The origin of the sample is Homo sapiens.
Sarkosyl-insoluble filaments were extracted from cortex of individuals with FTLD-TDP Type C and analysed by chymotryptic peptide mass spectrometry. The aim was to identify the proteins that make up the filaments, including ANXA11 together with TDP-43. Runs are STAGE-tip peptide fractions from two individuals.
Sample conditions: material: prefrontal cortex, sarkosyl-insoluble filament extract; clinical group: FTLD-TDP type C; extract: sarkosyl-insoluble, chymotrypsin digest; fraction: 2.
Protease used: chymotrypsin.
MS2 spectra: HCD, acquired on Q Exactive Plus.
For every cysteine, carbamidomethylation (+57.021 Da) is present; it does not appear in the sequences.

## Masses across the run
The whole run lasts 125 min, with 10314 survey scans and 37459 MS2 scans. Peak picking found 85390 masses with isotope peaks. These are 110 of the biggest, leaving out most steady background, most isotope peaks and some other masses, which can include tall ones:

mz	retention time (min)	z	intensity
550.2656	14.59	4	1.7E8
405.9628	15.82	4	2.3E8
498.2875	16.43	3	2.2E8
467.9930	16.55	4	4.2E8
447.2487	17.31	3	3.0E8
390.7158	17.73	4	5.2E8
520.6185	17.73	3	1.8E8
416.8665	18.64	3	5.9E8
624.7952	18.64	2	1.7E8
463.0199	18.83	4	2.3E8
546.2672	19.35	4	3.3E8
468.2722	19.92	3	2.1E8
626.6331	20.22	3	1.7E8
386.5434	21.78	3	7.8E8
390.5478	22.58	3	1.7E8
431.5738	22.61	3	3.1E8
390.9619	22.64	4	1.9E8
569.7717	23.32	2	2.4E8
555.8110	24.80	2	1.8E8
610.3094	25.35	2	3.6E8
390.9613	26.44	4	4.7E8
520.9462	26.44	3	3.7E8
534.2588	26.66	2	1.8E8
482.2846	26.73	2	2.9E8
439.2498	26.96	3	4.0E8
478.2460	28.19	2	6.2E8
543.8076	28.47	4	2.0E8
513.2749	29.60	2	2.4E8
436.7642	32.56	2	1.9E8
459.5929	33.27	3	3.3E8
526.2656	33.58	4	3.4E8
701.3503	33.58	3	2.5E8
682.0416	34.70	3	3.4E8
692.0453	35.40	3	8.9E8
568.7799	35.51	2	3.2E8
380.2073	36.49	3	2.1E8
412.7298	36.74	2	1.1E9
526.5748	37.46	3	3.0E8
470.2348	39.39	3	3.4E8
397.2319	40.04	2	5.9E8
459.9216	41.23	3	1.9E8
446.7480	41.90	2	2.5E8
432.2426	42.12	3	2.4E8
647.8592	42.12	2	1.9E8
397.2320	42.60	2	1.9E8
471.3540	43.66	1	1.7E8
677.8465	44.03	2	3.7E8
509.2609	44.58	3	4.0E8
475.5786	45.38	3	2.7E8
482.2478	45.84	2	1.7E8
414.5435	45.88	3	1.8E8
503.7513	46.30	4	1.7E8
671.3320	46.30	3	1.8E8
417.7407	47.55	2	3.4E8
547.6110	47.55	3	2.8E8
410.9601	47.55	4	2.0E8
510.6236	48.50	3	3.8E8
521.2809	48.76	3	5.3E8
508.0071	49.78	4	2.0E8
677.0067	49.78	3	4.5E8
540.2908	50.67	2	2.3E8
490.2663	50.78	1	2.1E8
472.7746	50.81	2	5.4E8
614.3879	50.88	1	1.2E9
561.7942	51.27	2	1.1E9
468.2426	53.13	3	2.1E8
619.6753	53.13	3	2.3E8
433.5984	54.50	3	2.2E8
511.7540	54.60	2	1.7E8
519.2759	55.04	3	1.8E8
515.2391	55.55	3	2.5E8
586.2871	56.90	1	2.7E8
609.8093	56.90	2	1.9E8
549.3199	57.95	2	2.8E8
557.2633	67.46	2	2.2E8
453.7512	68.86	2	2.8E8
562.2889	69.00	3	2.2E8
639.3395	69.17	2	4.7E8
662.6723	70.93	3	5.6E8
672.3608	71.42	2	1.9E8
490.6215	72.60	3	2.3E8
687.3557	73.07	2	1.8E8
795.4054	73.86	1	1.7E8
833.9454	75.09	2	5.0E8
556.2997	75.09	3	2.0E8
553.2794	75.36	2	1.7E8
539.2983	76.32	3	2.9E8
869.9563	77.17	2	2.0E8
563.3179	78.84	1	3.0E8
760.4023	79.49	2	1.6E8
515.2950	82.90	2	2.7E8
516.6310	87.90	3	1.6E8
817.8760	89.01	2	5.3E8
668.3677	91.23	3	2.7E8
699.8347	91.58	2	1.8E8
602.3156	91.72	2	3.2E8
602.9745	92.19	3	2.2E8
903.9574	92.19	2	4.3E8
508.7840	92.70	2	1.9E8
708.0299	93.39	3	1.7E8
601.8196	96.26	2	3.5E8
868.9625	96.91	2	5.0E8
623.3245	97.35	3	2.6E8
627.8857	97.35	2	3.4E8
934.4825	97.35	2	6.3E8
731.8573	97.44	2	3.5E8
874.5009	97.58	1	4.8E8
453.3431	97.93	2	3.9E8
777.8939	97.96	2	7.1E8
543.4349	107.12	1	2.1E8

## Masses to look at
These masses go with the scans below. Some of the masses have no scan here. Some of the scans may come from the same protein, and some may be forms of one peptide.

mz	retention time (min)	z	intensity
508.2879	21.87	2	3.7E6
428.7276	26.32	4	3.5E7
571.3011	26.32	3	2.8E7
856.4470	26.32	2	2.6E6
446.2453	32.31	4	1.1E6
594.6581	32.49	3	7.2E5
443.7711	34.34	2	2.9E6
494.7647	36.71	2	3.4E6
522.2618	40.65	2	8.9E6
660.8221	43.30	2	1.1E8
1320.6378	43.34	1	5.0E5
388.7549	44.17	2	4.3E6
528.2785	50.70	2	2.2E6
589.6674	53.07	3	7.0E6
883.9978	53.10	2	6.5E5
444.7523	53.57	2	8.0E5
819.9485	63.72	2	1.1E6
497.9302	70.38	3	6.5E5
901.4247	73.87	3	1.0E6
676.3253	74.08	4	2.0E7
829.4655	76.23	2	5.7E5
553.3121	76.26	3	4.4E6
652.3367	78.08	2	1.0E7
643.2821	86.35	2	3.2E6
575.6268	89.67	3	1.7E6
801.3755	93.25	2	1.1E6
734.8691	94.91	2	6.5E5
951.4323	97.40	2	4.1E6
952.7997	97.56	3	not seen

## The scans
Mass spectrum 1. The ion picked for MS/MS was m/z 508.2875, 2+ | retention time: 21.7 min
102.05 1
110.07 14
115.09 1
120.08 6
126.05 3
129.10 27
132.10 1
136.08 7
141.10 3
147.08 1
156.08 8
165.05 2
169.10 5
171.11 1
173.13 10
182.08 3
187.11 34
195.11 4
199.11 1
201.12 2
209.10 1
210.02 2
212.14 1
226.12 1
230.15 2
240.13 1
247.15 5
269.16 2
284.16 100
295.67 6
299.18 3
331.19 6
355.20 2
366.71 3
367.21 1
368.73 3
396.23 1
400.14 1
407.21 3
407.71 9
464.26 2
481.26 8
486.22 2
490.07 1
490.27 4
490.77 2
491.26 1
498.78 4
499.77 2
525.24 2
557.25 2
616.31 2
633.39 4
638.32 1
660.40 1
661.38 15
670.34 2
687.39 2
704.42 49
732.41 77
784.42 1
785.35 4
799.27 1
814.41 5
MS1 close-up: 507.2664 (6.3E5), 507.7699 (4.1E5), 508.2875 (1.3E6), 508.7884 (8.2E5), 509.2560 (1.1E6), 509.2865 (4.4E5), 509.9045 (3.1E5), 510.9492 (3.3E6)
Assignment: RAAPPPAAPPA 0.99
From: AP-2 complex subunit alpha-1 (AP2A1, O95782)
Interpreted peaks:
187.11 y2+ +PA
284.16 y3+ +P
355.20 y4+ +A
299.18 b3+ +RAA
396.23 b4+ +P
247.15 b5++ +P
295.67 b6++ +P
661.38 b7+ +A
331.19 b7++
732.41 b8+ +A
366.71 b8++
169.10 y2-H2O+
633.39 a7+
704.42 a8+
499.77 parent-NH3++
195.11 int. PP
240.13 int. AAP

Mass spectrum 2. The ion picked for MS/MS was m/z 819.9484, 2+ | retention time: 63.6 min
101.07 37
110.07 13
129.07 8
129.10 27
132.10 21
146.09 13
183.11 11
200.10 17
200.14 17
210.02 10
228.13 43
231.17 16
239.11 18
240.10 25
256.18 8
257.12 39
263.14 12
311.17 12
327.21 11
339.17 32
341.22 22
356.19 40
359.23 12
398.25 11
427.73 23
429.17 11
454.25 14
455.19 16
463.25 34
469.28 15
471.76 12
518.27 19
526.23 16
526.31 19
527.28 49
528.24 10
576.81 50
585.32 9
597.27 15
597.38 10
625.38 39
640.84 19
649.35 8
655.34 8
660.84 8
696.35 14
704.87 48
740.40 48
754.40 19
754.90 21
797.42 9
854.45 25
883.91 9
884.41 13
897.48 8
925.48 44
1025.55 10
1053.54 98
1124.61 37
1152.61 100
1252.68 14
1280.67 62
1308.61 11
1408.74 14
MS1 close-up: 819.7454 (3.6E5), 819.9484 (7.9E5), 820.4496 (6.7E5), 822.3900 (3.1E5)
Assignment: RVAAQVDGGAQVQQVL 0.99
From: AP-2 complex subunit alpha-1 (AP2A1, O95782)
Interpreted peaks:
132.10 y1+ +L
231.17 y2+ +V
359.23 y3+ +Q
256.18 b2+ +RV
327.21 b3+ +A
398.25 b4+ +A
526.31 b5+ +Q
625.38 b6+ +V
740.40 b7+ +D
797.42 b8+ +G
854.45 b9+ +G
427.73 b9++
925.48 b10+ +A
463.25 b10++
1053.54 b11+ +Q
527.28 b11++
1152.61 b12+ +V
576.81 b12++
1280.67 b13+ +Q
640.84 b13++
704.87 b14++ +Q
754.40 b15++ +V
341.22 y3-H2O+
469.28 y4-H2O+
454.25 b10-H2O++
518.27 b11-H2O++
696.35 b14-NH3++
597.38 a6+
1025.55 a11+
1124.61 a12+
1252.68 a13+
129.07 int. GA
200.10 int. AQ
200.14 int. QV-CO
228.13 int. QV
257.12 int. QQ
356.19 int. QVQ
101.07 imm Q
754.90 b15++ iso1

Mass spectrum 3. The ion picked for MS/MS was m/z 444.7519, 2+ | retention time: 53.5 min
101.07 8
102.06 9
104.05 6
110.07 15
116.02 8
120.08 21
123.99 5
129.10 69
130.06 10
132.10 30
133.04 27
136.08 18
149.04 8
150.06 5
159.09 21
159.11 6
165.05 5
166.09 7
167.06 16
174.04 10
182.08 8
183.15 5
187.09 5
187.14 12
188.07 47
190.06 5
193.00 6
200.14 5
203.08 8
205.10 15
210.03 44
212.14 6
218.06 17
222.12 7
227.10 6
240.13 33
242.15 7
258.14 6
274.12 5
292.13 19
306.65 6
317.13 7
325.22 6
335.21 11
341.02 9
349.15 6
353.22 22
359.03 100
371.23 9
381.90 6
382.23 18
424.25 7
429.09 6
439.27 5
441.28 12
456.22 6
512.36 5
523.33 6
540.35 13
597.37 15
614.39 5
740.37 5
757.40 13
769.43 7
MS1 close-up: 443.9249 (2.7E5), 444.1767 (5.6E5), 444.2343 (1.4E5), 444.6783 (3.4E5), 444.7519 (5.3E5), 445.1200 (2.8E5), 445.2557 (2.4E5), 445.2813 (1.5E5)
Assignment: KALQVGCL 0.99
From: AP-2 complex subunit alpha-1 (AP2A1, O95782)
Interpreted peaks:
132.10 y1+ +L
292.13 y2+ +C
349.15 y3+ +G
200.14 b2+ +KA
441.28 b4+ +LQ
540.35 b5+ +V
597.37 b6+ +G
757.40 b7+ +C
274.12 y2-H2O+
424.25 b4-NH3+
212.14 b4-H2O++
523.33 b5-NH3+
740.37 b7-NH3+
512.36 a5+
101.07 imm Q
133.04 imm C(cam)

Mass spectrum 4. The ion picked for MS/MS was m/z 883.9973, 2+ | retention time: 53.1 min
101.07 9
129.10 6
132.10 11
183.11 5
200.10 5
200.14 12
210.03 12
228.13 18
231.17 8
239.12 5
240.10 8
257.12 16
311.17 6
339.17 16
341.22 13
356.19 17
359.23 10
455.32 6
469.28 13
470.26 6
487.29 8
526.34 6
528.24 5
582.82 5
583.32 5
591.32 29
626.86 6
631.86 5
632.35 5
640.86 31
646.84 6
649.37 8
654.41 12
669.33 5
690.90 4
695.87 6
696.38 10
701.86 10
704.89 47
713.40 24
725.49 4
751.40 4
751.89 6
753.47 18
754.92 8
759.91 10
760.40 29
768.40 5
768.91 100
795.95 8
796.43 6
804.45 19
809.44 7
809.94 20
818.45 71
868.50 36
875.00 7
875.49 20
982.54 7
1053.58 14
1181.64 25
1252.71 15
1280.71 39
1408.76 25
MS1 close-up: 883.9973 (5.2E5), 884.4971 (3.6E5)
Compared with scan 2, the neutral mass is about 128.10 Da heavier. Shared peaks include that scan's y1+, y2+ and y3+. Moved by the same mass: scan 2's b4+ to 526.34 (b5+ here), b5+ to 654.41 (b6+ here), b6+ to 753.47 (b7+ here), b7+ to 868.50 (b8+ here), b9+ to 982.54 (b10+ here).
Assignment: KRVAAQVDGGAQVQQVL 0.99
From: AP-2 complex subunit alpha-1 (AP2A1, O95782)
Interpreted peaks:
132.10 y1+ +L
231.17 y2+ +V
359.23 y3+ +Q
487.29 y4+ +Q
526.34 b5+
654.41 b6+ +Q
753.47 b7+ +V
868.50 b8+ +D
982.54 b10+ +GG
1053.58 b11+ +A
1181.64 b12+ +Q
591.32 b12++
1280.71 b13+ +V
640.86 b13++
1408.76 b14+ +Q
704.89 b14++
768.91 b15++ +Q
818.45 b16++ +V
341.22 y3-H2O+
469.28 y4-H2O+
470.26 y4-NH3+
631.86 b13-H2O++
632.35 b13-NH3++
695.87 b14-H2O++
759.91 b15-H2O++
760.40 b15-NH3++
809.44 b16-H2O++
809.94 b16-NH3++
1252.71 a13+
875.00 parent-H2O++
875.49 parent-NH3++
200.10 int. AQ
200.14 int. QV-CO
228.13 int. QV
257.12 int. QQ
356.19 int. QVQ
101.07 imm Q
696.38 b14-H2O++ iso1

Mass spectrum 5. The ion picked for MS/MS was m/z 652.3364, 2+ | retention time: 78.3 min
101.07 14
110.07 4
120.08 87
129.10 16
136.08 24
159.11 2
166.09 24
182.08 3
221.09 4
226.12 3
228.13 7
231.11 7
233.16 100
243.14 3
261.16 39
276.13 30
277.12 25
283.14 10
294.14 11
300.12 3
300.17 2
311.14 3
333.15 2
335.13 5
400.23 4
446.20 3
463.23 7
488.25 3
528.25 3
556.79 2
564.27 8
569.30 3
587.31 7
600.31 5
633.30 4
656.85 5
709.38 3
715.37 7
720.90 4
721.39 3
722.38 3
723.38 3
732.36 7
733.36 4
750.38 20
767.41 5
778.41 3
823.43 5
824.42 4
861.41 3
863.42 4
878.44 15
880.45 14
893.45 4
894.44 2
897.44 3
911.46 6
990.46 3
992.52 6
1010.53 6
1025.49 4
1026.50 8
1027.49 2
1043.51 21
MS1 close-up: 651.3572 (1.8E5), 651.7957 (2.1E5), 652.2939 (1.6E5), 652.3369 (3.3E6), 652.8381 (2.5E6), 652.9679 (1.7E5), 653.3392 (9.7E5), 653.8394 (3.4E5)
Assignment: LFYGNKTSVQF 0.99
From: AP-2 complex subunit alpha-1 (AP2A1, O95782)
Interpreted peaks:
166.09 y1+ +F
294.14 y2+ +Q
709.38 y6+
823.43 y7+ +N
880.45 y8+ +G
1043.51 y9+ +Y
261.16 b2+ +LF
723.38 b6+
824.42 b7+ +T
911.46 b8+ +S
1010.53 b9+ +V
276.13 y2-H2O+
277.12 y2-NH3+
863.42 y8-NH3+
1026.50 y9-NH3+
463.23 b4-H2O+
893.45 b8-H2O+
894.44 b8-NH3+
992.52 b9-H2O+
233.16 a2+
221.09 int. YG
228.13 int. VQ
243.14 int. NK
283.14 int. FY-CO
300.17 int. GNK
311.14 int. FY
335.13 int. YGN
101.07 imm Q
120.08 imm F
136.08 imm Y

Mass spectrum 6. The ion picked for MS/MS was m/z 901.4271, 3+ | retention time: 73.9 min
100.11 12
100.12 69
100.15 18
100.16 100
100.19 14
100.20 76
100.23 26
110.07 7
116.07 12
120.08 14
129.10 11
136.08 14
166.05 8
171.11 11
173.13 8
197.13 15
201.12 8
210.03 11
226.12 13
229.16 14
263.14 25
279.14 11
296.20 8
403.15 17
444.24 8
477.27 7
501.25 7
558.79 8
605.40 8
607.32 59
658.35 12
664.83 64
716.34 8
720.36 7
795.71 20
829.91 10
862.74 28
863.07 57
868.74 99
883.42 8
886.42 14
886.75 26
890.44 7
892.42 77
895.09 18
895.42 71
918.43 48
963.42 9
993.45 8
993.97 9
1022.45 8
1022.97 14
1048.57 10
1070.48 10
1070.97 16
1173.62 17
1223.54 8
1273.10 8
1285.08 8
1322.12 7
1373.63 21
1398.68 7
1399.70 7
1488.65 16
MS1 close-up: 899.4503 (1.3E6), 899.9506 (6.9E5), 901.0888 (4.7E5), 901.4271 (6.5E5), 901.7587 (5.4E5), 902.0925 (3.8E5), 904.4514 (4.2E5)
Assignment: RVATTEMEPGWDDLVRERNESNP picked at isotope +1 0.90
From: EPM2A-interacting protein 1 (EPM2AIP1, Q7L775)
Interpreted peaks:
116.07 y1+ +P
716.34 y6+
501.25 y8++ +RE
607.32 y10++ +LV
664.83 y11++ +D
892.42 y15++
1022.45 y17++ +ME
1223.54 y21++
1273.10 y22++ +V
658.35 b6+
918.43 b8+ +ME
1373.63 b12+
1488.65 b13+ +D
883.42 y15-H2O++
1285.08 b22-NH3++
890.44 a8+
895.09 parent-H2O+++
895.42 parent-NH3+++

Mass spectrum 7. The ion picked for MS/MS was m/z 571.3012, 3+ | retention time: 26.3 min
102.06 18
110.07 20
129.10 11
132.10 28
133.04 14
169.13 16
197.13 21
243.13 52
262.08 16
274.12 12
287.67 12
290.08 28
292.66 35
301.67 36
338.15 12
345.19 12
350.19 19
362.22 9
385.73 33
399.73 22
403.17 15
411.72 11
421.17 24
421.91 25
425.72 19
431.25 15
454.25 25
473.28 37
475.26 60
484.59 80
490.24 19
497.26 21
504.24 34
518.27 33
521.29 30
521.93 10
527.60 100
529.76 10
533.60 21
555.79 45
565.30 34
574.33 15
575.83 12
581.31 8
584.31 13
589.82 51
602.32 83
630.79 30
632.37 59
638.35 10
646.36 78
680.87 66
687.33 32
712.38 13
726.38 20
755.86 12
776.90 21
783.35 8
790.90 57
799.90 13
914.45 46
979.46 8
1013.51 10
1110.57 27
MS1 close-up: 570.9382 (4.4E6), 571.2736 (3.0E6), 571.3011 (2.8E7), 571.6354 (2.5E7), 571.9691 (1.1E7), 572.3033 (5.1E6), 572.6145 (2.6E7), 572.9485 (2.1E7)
Assignment: RTSKEPVSRHLCEL 0.99
From: AP-2 complex subunit alpha-1 (AP2A1, O95782)
Interpreted peaks:
132.10 y1+ +L
421.17 y3+ +CE
914.45 y7+
1013.51 y8+ +V
1110.57 y9+ +P
555.79 y9++
345.19 b3+ +RTS
473.28 b4+ +K
602.32 b5+ +E
301.67 b5++
350.19 b6++ +P
399.73 b7++ +V
521.29 b9++ +SR
589.82 b10++ +H
646.36 b11++ +L
726.38 b12++ +C
790.90 b13++ +E
243.13 y2-H2O+
403.17 y3-H2O+
584.31 b5-H2O+
292.66 b5-H2O++
581.31 b10-NH3++
574.33 a5+
565.30 parent-H2O+++
169.13 int. PV-CO
197.13 int. PV
262.08 int. CE-CO
274.12 int. LC
290.08 int. CE
102.06 imm E
110.07 imm H
133.04 imm C(cam)

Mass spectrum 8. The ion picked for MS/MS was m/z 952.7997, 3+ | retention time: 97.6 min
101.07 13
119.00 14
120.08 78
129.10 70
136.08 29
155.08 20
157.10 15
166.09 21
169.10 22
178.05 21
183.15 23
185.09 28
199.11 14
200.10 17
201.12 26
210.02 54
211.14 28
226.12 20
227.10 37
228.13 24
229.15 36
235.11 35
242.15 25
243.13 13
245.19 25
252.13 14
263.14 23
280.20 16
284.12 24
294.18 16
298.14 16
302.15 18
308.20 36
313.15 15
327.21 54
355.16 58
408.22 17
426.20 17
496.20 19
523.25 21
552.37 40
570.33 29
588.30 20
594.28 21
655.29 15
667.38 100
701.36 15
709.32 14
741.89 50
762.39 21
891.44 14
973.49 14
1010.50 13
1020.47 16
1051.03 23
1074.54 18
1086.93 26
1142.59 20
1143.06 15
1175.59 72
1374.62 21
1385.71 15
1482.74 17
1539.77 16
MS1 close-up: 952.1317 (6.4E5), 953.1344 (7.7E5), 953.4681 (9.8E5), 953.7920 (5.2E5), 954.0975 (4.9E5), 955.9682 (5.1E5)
Assignment: ADPAPAADPGPEDIGPPIPEADELLNKF 0.90
From: AP-2 complex subunit alpha-1 (AP2A1, O95782)
Interpreted peaks:
166.09 y1+ +F
294.18 y2+ +K
408.22 y3+ +N
1175.59 y10+
588.30 y10++
741.89 y13++ +PPI
1074.54 y20++
284.12 b3+ +ADP
355.16 b4+ +A
523.25 b6+ +PA
594.28 b7+ +A
709.32 b8+ +D
1374.62 b15+
252.13 int. PGP
298.14 int. PEA
308.20 int. PPI
496.20 int. PGPED
655.29 int. PEADEL
120.08 imm F

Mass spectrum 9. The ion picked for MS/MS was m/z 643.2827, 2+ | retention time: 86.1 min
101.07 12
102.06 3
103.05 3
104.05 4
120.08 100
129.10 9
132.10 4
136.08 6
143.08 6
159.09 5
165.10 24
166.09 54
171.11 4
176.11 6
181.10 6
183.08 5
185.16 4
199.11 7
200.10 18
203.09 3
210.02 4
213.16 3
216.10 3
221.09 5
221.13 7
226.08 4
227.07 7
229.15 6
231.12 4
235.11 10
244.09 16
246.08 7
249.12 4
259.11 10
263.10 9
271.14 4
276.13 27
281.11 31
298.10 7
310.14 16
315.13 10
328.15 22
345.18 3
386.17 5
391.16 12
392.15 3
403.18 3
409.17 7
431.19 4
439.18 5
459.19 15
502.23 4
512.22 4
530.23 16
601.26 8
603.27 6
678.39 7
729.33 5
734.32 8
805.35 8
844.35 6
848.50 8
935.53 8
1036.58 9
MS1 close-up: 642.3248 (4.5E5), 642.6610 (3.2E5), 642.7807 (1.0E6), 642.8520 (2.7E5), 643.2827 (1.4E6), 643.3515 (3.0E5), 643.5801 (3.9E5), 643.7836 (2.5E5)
Assignment: FQPTEMAAQDF picked at isotope +1 0.99
From: AP-2 complex subunit alpha-1 (AP2A1, O95782)
Interpreted peaks:
166.09 y1+ +F
281.11 y2+ +D
409.17 y3+ +Q
276.13 b2+ +FQ
603.27 b5+ +PTE
734.32 b6+ +M
805.35 b7+ +A
263.10 y2-H2O+
391.16 y3-H2O+
392.15 y3-NH3+
259.11 b2-NH3+
143.08 int. AA
171.11 int. PT-CO
181.10 int. PT-H2O
199.11 int. PT
200.10 int. AQ
203.09 int. MA
216.10 int. QD-CO
244.09 int. QD
271.14 int. AAQ
310.14 int. PTE-H2O
315.13 int. AQD
328.15 int. PTE
386.17 int. AAQD
459.19 int. PTEM
530.23 int. PTEMA
601.26 int. PTEMAA
101.07 imm Q
102.06 imm E
104.05 imm M
120.08 imm F

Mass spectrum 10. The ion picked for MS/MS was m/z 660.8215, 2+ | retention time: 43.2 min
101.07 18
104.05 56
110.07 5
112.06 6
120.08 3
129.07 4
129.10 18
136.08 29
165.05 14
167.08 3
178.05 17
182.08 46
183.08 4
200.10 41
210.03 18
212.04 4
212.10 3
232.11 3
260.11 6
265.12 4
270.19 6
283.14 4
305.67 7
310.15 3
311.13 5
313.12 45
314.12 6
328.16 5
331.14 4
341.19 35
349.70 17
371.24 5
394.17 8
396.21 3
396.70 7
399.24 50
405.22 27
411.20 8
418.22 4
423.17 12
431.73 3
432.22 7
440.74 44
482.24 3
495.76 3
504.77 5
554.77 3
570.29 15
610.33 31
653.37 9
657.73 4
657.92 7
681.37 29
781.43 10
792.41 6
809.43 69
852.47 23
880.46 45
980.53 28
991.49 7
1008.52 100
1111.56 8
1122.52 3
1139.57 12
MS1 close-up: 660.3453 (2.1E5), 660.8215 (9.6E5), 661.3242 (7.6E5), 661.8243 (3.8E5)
Assignment: RLEPNAQAQMY 0.99
From: AP-2 complex subunit alpha-1 (AP2A1, O95782)
Interpreted peaks:
182.08 y1+ +Y
313.12 y2+ +M
270.19 b2+ +RL
399.24 b3+ +E
610.33 b5+ +PN
305.67 b5++
681.37 b6+ +A
341.19 b6++
809.43 b7+ +Q
405.22 b7++
880.46 b8+ +A
440.74 b8++
1008.52 b9+ +Q
504.77 b9++
1139.57 b10+ +M
570.29 b10++
423.17 y3-H2O+
792.41 b7-NH3+
396.21 b7-H2O++
396.70 b7-NH3++
431.73 b8-H2O++
432.22 b8-NH3++
991.49 b9-NH3+
495.76 b9-H2O++
371.24 a3+
653.37 a6+
781.43 a7+
852.47 a8+
980.53 a9+
1111.56 a10+
200.10 int. AQ
212.10 int. PN
232.11 int. QM-CO
260.11 int. QM
283.14 int. PNA
328.16 int. QAQ
331.14 int. AQM
411.20 int. PNAQ
482.24 int. PNAQA
101.07 imm Q
104.05 imm M
136.08 imm Y

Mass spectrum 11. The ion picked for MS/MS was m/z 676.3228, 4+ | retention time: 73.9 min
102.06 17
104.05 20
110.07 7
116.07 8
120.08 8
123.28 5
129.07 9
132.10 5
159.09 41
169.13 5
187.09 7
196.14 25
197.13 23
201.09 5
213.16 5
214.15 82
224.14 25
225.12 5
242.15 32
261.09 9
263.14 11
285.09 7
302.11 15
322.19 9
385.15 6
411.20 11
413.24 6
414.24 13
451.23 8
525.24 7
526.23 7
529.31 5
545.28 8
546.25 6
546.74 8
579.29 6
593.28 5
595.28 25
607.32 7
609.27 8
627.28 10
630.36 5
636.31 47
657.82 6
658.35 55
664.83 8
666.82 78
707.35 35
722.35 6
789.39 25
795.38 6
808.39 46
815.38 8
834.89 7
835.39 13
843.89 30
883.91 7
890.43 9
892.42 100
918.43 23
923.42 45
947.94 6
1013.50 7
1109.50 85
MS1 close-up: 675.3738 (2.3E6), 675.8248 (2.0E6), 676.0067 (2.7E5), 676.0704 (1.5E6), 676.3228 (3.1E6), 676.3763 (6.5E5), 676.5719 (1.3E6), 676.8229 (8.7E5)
Assignment: RVATTEMEPGWDDLVRERNESNP picked at isotope +1 0.90
From: EPM2A-interacting protein 1 (EPM2AIP1, Q7L775)
Interpreted peaks:
116.07 y1+ +P
607.32 y10++
664.83 y11++ +D
722.35 y12++ +D
815.38 y13++ +W
843.89 y14++ +G
892.42 y15++ +P
595.28 y15+++
529.31 b5+
658.35 b6+ +E
789.39 b7+ +M
918.43 b8+ +E
834.89 y14-H2O++
835.39 y14-NH3++
883.91 y15-NH3++
947.94 y16-H2O++
120.08 b2-NH3++
630.36 a6+
890.43 a8+
102.06 imm E
104.05 imm M
159.09 imm W

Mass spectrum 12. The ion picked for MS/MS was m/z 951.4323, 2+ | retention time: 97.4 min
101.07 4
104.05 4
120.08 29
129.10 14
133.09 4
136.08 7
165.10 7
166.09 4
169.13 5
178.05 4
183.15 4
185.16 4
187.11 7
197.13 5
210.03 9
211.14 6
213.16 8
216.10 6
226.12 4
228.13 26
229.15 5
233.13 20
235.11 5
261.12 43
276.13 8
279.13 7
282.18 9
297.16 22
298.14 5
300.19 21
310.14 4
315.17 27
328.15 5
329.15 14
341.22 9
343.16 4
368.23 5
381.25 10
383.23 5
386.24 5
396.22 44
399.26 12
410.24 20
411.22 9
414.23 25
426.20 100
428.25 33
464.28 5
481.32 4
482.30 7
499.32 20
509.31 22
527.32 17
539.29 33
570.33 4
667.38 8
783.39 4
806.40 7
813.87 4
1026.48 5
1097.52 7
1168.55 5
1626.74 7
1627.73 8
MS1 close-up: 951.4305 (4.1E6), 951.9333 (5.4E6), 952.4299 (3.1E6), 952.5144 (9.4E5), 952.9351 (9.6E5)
Assignment: FQPTEMAAQDFFQRW 0.75
From: AP-2 complex subunit alpha-1 (AP2A1, O95782), if the peptide is right
Interpreted peaks:
783.39 y5+
1026.48 y7+ +QD
1097.52 y8+ +A
1168.55 y9+ +A
1626.74 y13+
813.87 y13++
276.13 b2+ +FQ
101.07 imm Q
104.05 imm M
120.08 imm F
1627.73 y13+ iso1

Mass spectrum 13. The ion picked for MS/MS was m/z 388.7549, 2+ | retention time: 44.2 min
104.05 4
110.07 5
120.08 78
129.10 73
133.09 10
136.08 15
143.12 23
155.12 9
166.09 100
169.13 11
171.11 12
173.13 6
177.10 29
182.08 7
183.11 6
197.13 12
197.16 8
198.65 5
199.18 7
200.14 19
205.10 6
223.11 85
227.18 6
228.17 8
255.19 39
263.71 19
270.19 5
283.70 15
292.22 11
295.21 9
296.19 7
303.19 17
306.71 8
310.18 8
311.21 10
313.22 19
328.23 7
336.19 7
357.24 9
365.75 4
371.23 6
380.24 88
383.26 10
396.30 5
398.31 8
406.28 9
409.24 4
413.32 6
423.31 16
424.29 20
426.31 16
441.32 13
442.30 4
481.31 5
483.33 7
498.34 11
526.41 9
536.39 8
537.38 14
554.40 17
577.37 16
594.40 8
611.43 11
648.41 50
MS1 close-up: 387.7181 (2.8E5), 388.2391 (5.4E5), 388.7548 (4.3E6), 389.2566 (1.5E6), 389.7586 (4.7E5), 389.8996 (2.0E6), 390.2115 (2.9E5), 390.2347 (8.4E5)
Assignment: KAKLLGF 0.50; else KAKIIGF 0.50
These differ only by I and L, which have the same mass.
From: AP-2 complex subunit alpha-1 (AP2A1, O95782) (or a close relative)
Interpreted peaks for the leading candidate:
166.09 y1+ +F
223.11 y2+ +G
336.19 y3+ +L
577.37 y5+ +KL
648.41 y6+ +A
200.14 b2+ +KA
328.23 b3+ +K
441.32 b4+ +L
554.40 b5+ +L
611.43 b6+ +G
205.10 y2-H2O+
183.11 b2-NH3+
311.21 b3-NH3+
423.31 b4-H2O+
424.29 b4-NH3+
536.39 b5-H2O+
537.38 b5-NH3+
594.40 b6-NH3+
413.32 a4+
526.41 a5+
380.24 parent-NH3++
143.12 int. LG-CO
171.11 int. LG
199.18 int. LL-CO
227.18 int. LL
313.22 int. AKL
426.31 int. AKLL
120.08 imm F

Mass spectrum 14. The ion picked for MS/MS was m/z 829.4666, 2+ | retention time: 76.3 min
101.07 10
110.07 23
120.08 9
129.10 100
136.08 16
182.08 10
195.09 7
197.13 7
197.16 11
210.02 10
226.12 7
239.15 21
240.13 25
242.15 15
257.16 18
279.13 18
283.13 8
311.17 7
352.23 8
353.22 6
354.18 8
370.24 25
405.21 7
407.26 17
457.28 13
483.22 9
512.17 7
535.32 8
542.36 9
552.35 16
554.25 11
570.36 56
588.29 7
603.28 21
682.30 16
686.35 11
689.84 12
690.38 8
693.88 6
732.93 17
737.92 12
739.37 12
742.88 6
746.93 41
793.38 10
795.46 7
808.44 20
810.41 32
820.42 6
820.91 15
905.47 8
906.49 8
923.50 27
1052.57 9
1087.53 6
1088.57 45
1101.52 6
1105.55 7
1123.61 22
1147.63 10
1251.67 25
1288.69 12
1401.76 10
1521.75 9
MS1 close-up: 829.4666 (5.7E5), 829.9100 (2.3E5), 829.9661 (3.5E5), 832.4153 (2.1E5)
Assignment: KQLSLPQQEAQKIF 0.99
From: AP-2 complex subunit alpha-1 (AP2A1, O95782)
Interpreted peaks:
407.26 y3+ +KIF
535.32 y4+ +Q
1088.57 y9+
1288.69 y11+ +SL
1401.76 y12+ +L
257.16 b2+ +KQ
370.24 b3+ +L
457.28 b4+ +S
570.36 b5+ +L
1052.57 b9+
1123.61 b10+ +A
1251.67 b11+ +Q
690.38 b12++ +K
746.93 b13++ +I
239.15 b2-H2O+
240.13 b2-NH3+
352.23 b3-H2O+
353.22 b3-NH3+
552.35 b5-H2O+
737.92 b13-H2O++
542.36 a5+
226.12 int. PQ
242.15 int. QL
354.18 int. PQQ
483.22 int. PQQE
554.25 int. PQQEA
101.07 imm Q
120.08 imm F

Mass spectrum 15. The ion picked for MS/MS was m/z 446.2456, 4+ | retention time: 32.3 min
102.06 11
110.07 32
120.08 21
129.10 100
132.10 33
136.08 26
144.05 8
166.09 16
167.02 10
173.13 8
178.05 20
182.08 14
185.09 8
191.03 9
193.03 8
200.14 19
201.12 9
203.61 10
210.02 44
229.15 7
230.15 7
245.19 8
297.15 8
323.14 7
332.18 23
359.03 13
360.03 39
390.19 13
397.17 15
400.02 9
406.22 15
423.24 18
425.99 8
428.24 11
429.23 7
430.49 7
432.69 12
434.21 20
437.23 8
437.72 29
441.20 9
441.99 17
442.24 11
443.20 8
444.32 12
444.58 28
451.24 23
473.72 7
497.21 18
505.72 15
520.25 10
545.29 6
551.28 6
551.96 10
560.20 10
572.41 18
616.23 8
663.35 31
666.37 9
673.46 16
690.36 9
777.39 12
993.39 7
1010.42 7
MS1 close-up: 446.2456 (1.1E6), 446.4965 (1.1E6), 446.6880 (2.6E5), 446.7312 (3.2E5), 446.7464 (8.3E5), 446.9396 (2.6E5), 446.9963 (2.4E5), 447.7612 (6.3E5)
Assignment: KANHPM[+15.9949]DAEVTKAKLL 0.99
From: AP-2 complex subunit alpha-1 (AP2A1, O95782)
Interpreted peaks:
132.10 y1+ +L
245.19 y2+ +L
444.32 y4+ +AK
572.41 y5+ +K
673.46 y6+ +T
666.37 y12++
444.58 y12+++
551.96 y15+++ +ANH
200.14 b2+ +KA
451.24 b4+ +NH
441.20 b8++
505.72 b9++ +E
297.15 b3-NH3+
434.21 b4-NH3+
397.17 b7-NH3++
432.69 b8-NH3++
497.21 b9-NH3++
423.24 a4+
441.99 parent-NH3++++
323.14 int. ANH
560.20 int. PM[+15.9949]DAE
102.06 imm E
110.07 imm H
442.24 parent-NH3++++ iso1

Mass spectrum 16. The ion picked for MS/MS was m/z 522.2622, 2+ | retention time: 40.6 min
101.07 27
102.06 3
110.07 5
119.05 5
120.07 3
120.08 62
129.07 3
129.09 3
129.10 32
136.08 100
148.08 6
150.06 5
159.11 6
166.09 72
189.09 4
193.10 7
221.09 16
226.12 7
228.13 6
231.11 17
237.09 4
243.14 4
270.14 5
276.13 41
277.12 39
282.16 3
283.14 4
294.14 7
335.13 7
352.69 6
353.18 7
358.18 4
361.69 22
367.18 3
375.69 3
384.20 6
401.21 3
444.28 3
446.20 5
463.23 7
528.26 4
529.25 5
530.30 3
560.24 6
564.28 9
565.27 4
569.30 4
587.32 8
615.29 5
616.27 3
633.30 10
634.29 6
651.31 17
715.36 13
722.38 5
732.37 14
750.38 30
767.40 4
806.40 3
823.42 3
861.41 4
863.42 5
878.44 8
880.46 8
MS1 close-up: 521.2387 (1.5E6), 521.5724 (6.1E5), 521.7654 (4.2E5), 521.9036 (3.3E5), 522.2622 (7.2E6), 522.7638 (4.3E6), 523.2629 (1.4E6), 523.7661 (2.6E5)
Compared with scan 5, this peptide measures about 260.15 Da lighter. Shared peaks include that scan's y1+, y2+, y7+ and y8+. Moved by the same mass: that scan's b6+ to 463.23 (b4+ here), b7+ to 564.28 (b5+ here), b8+ to 651.31 (b6+ here), b9+ to 750.38 (b7+ here).
Assignment: YGNKTSVQF 0.99
From: AP-2 complex subunit alpha-1 (AP2A1, O95782)
Interpreted peaks:
166.09 y1+ +F
294.14 y2+ +Q
823.42 y7+
880.46 y8+ +G
221.09 b2+ +YG
335.13 b3+ +N
463.23 b4+ +K
564.28 b5+ +T
651.31 b6+ +S
750.38 b7+ +V
375.69 b7++
878.44 b8+ +Q
148.08 y1-H2O+
276.13 y2-H2O+
277.12 y2-NH3+
806.40 y7-NH3+
863.42 y8-NH3+
446.20 b4-NH3+
633.30 b6-H2O+
732.37 b7-H2O+
861.41 b8-NH3+
193.10 a2+
722.38 a7+
189.09 int. TS
228.13 int. VQ
243.14 int. NK
401.21 int. GNKT
101.07 imm Q
120.08 imm F
136.08 imm Y

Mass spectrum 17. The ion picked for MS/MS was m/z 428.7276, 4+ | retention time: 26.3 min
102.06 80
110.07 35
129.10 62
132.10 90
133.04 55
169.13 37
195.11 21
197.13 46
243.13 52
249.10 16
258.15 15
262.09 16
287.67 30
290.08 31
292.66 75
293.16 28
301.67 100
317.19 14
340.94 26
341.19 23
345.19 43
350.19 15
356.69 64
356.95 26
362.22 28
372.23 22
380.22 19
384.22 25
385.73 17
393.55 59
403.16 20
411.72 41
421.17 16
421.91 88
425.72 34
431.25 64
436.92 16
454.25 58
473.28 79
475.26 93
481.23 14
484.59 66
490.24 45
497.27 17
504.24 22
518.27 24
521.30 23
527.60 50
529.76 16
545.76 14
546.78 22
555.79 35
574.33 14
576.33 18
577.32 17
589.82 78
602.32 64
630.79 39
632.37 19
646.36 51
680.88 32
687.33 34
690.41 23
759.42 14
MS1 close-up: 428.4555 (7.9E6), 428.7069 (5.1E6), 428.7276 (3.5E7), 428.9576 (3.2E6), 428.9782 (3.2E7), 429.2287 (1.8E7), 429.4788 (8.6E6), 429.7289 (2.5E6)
Same neutral mass as scan 7, in a different charge state and at about the same time. Shared peaks include scan 7's b5++, b6++, b9++, b10++, b11++, y1+, y3+ and y9++.
Assignment: RTSKEPVSRHLCEL 0.99
From: AP-2 complex subunit alpha-1 (AP2A1, O95782)
Interpreted peaks:
132.10 y1+ +L
421.17 y3+ +CE
555.79 y9++
258.15 b2+ +RT
345.19 b3+ +S
473.28 b4+ +K
602.32 b5+ +E
301.67 b5++
350.19 b6++ +P
521.30 b9++ +VSR
589.82 b10++ +H
393.55 b10+++
646.36 b11++ +L
431.25 b11+++
484.59 b12+++ +C
527.60 b13+++ +E
243.13 y2-H2O+
403.16 y3-H2O+
546.78 y9-H2O++
292.66 b5-H2O++
341.19 b6-H2O++
317.19 a3+
574.33 a5+
169.13 int. PV-CO
197.13 int. PV
262.09 int. CE-CO
290.08 int. CE
577.32 int. PVSRH
690.41 int. PVSRHL
102.06 imm E
110.07 imm H
133.04 imm C(cam)

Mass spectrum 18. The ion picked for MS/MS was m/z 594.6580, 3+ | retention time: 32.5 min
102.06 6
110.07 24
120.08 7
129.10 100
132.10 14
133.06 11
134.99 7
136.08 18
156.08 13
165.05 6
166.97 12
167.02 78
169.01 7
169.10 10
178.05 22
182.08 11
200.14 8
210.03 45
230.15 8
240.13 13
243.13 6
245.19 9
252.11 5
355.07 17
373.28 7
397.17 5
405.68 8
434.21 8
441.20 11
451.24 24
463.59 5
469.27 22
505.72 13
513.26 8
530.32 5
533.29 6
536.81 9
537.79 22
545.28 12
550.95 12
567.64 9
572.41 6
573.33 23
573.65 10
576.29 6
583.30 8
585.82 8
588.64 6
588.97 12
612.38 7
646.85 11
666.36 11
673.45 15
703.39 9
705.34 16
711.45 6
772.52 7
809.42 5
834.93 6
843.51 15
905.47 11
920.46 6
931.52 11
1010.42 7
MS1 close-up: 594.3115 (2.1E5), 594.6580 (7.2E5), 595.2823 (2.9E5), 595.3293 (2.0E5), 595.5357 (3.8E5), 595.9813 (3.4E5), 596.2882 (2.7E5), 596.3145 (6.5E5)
The same neutral mass as scan 15, at another charge and at about the same time. Shared peaks include that scan's b4+, b8++, b9++, y1+, y2+, y5+, y6+ and y12++.
Assignment: KANHPM[+15.9949]DAEVTKAKLL 0.99
From: AP-2 complex subunit alpha-1 (AP2A1, O95782)
Interpreted peaks:
132.10 y1+ +L
245.19 y2+ +L
373.28 y3+ +K
572.41 y5+ +KA
673.45 y6+ +T
772.52 y7+ +V
666.36 y12++
200.14 b2+ +KA
451.24 b4+ +NH
405.68 b7++ +PM[+15.9949]D
441.20 b8++ +A
1010.42 b9+ +E
505.72 b9++
705.34 b13++
434.21 b4-NH3+
397.17 b7-NH3++
573.33 parent-CH4SO+++
588.97 parent-NH3+++
102.06 imm E
110.07 imm H

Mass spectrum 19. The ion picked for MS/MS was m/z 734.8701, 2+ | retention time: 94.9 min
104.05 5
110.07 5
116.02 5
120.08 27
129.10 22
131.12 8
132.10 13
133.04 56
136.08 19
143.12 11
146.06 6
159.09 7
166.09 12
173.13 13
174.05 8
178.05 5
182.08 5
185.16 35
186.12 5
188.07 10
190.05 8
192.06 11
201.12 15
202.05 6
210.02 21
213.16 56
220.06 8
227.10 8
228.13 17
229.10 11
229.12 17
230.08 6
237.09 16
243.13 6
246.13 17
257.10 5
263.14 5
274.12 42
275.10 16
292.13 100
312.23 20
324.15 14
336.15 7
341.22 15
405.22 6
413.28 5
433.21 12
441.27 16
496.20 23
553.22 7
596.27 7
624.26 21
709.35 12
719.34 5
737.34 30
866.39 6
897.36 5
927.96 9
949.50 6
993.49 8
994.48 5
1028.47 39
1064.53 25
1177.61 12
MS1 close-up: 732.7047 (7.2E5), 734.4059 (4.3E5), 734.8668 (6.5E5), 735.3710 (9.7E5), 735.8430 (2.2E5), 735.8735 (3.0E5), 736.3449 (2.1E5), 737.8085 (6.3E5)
Assignment: LVVEPPEGDGALCL 0.99
From: EPM2A-interacting protein 1 (EPM2AIP1, Q7L775)
Interpreted peaks:
132.10 y1+ +L
292.13 y2+ +C
405.22 y3+ +L
1028.47 y10+
213.16 b2+ +LV
312.23 b3+ +V
441.27 b4+ +E
993.49 b10+
1064.53 b11+ +A
1177.61 b12+ +L
274.12 y2-H2O+
185.16 a2+
413.28 a4+
324.15 int. EPP
496.20 int. PPEGD
553.22 int. PPEGDG
133.04 imm C(cam)

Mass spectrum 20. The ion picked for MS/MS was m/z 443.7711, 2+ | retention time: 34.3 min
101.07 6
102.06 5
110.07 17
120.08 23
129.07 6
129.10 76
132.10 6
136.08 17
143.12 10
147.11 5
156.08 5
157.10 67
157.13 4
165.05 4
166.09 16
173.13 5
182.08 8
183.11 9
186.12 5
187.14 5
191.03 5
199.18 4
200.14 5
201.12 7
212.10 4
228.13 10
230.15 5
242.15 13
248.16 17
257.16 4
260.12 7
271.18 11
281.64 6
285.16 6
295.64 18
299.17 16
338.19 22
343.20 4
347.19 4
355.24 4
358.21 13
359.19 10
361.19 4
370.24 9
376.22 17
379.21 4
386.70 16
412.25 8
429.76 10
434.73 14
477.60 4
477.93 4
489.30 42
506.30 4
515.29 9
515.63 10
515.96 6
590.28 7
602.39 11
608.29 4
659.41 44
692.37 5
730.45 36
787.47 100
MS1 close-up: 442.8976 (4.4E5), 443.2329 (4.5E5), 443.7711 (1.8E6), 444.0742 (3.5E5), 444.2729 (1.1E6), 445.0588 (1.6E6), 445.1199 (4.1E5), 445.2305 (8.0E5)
Assignment: VGAGIIQTK 0.99
From: AP-2 complex subunit alpha-1 (AP2A1, O95782)
Interpreted peaks:
147.11 y1+ +K
248.16 y2+ +T
376.22 y3+ +Q
489.30 y4+ +I
602.39 y5+ +I
659.41 y6+ +G
730.45 y7+ +A
787.47 y8+ +G
157.10 b2+ +VG
228.13 b3+ +A
285.16 b4+ +G
230.15 y2-H2O+
358.21 y3-H2O+
359.19 y3-NH3+
129.10 a2+
200.14 a3+
257.16 a4+
129.07 int. GA
242.15 int. IQ
299.17 int. GAGI
343.20 int. IQT
355.24 int. IIQ
412.25 int. GIIQ
101.07 imm Q

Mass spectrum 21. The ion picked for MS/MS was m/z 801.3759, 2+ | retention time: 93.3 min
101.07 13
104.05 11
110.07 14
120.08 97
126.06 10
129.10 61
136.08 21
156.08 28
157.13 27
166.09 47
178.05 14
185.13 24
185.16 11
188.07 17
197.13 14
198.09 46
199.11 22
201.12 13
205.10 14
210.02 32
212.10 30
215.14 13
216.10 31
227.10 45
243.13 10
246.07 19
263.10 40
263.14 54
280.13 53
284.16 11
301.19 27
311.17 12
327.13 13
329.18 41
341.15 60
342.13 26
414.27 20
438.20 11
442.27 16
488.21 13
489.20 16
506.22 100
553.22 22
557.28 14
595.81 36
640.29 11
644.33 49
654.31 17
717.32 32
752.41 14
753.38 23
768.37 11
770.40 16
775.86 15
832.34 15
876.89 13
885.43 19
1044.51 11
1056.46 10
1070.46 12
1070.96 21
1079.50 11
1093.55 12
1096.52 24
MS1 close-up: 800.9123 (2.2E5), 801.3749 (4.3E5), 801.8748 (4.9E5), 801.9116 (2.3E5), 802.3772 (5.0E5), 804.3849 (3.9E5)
Assignment: GSALLDNVDPNPENF 0.99
From: AP-2 complex subunit alpha-1 (AP2A1, O95782)
Interpreted peaks:
166.09 y1+ +F
280.13 y2+ +N
506.22 y4+ +PE
717.32 y6+ +PN
832.34 y7+ +D
216.10 b3+ +GSA
329.18 b4+ +L
770.40 b8+
885.43 b9+ +D
1096.52 b11+ +PN
263.10 y2-NH3+
488.21 y4-H2O+
489.20 y4-NH3+
198.09 b3-H2O+
311.17 b4-H2O+
654.31 b7-NH3+
753.38 b8-NH3+
1079.50 b11-NH3+
301.19 a4+
157.13 int. AL-CO
185.13 int. AL
199.11 int. PE-CO
212.10 int. PN
227.10 int. PE
327.13 int. DPN
341.15 int. NPE
438.20 int. PNPE
120.08 imm F

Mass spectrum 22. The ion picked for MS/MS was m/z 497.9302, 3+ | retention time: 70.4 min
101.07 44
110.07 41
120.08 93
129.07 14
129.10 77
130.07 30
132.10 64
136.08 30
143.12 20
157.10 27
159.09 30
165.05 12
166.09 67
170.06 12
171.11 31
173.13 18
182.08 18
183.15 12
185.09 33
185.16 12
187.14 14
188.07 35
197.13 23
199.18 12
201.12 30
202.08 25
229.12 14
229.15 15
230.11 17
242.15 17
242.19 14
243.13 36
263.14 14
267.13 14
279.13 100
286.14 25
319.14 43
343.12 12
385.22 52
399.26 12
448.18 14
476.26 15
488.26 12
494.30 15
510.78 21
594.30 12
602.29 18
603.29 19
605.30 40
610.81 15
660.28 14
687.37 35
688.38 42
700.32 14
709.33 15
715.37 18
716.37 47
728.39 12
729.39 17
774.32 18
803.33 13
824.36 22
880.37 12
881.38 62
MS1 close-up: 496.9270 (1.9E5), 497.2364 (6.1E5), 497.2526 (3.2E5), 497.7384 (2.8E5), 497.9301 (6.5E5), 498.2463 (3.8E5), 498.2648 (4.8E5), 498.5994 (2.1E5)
Assignment: SPTVVHPGDLQTQL 0.60
From: AP-2 complex subunit alpha-1 (AP2A1, O95782), if the peptide is right
Interpreted peaks:
132.10 y1+ +L
185.09 b2+ +SP
286.14 b3+ +T
242.15 y2-H2O+
243.13 y2-NH3+
157.10 a2+
101.07 imm Q
110.07 imm H

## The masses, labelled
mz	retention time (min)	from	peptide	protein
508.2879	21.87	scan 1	RAAPPPAAPPA	AP2A1
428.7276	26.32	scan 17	RTSKEPVSRHLCEL	AP2A1
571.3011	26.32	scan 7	RTSKEPVSRHLCEL	AP2A1
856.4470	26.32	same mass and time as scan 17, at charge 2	RTSKEPVSRHLCEL	AP2A1
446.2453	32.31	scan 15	KANHPM[+15.9949]DAEVTKAKLL	AP2A1
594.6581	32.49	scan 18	KANHPM[+15.9949]DAEVTKAKLL	AP2A1
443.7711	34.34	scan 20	VGAGIIQTK	AP2A1
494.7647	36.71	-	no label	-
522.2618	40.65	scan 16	YGNKTSVQF	AP2A1
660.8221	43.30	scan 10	RLEPNAQAQMY	AP2A1
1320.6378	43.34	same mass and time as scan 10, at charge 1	RLEPNAQAQMY	AP2A1
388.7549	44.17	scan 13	KAKLLGF (I or L uncertain)	AP2A1 (or a close relative)
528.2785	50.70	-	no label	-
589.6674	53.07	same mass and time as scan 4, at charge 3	KRVAAQVDGGAQVQQVL	AP2A1
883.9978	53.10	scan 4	KRVAAQVDGGAQVQQVL	AP2A1
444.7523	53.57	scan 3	KALQVGCL	AP2A1
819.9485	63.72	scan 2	RVAAQVDGGAQVQQVL	AP2A1
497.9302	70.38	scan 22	SPTVVHPGDLQTQL (uncertain)	AP2A1, if the peptide is right
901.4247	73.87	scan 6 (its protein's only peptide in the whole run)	RVATTEMEPGWDDLVRERNESNP picked at isotope +1	EPM2AIP1 (rests on one peptide)
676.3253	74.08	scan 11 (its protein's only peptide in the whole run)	RVATTEMEPGWDDLVRERNESNP picked at isotope +1	EPM2AIP1 (rests on one peptide)
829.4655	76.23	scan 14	KQLSLPQQEAQKIF	AP2A1
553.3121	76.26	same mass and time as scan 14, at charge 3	KQLSLPQQEAQKIF	AP2A1
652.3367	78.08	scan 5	LFYGNKTSVQF	AP2A1
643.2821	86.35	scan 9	FQPTEMAAQDF picked at isotope +1	AP2A1
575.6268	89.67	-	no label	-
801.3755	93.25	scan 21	GSALLDNVDPNPENF	AP2A1
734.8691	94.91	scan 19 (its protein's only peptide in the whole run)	LVVEPPEGDGALCL	EPM2AIP1 (rests on one peptide)
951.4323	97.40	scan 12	FQPTEMAAQDFFQRW (uncertain)	AP2A1, if the peptide is right
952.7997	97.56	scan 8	ADPAPAADPGPEDIGPPIPEADELLNKF	AP2A1

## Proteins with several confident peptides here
- Scans 1, 2, 3, 4, 5, 7, 8, 9, 10, 13, 14, 15, 16, 17, 18, 20 and 21: 15 peptides of AP-2 complex subunit alpha-1 (AP2A1, O95782). These scans cover residues 664-674, 720-747, 778-788, 810-826, 865-875, 880-942, 944-954 and 959-972 of its 977 residues. 1 of the peptides could also come from a close relative. Scans 12 and 22 may belong here too.
- Scans 6, 11 and 19: 2 peptides of EPM2A-interacting protein 1 (EPM2AIP1, Q7L775). These scans cover residues 27-40 and 585-607 of its 607 residues.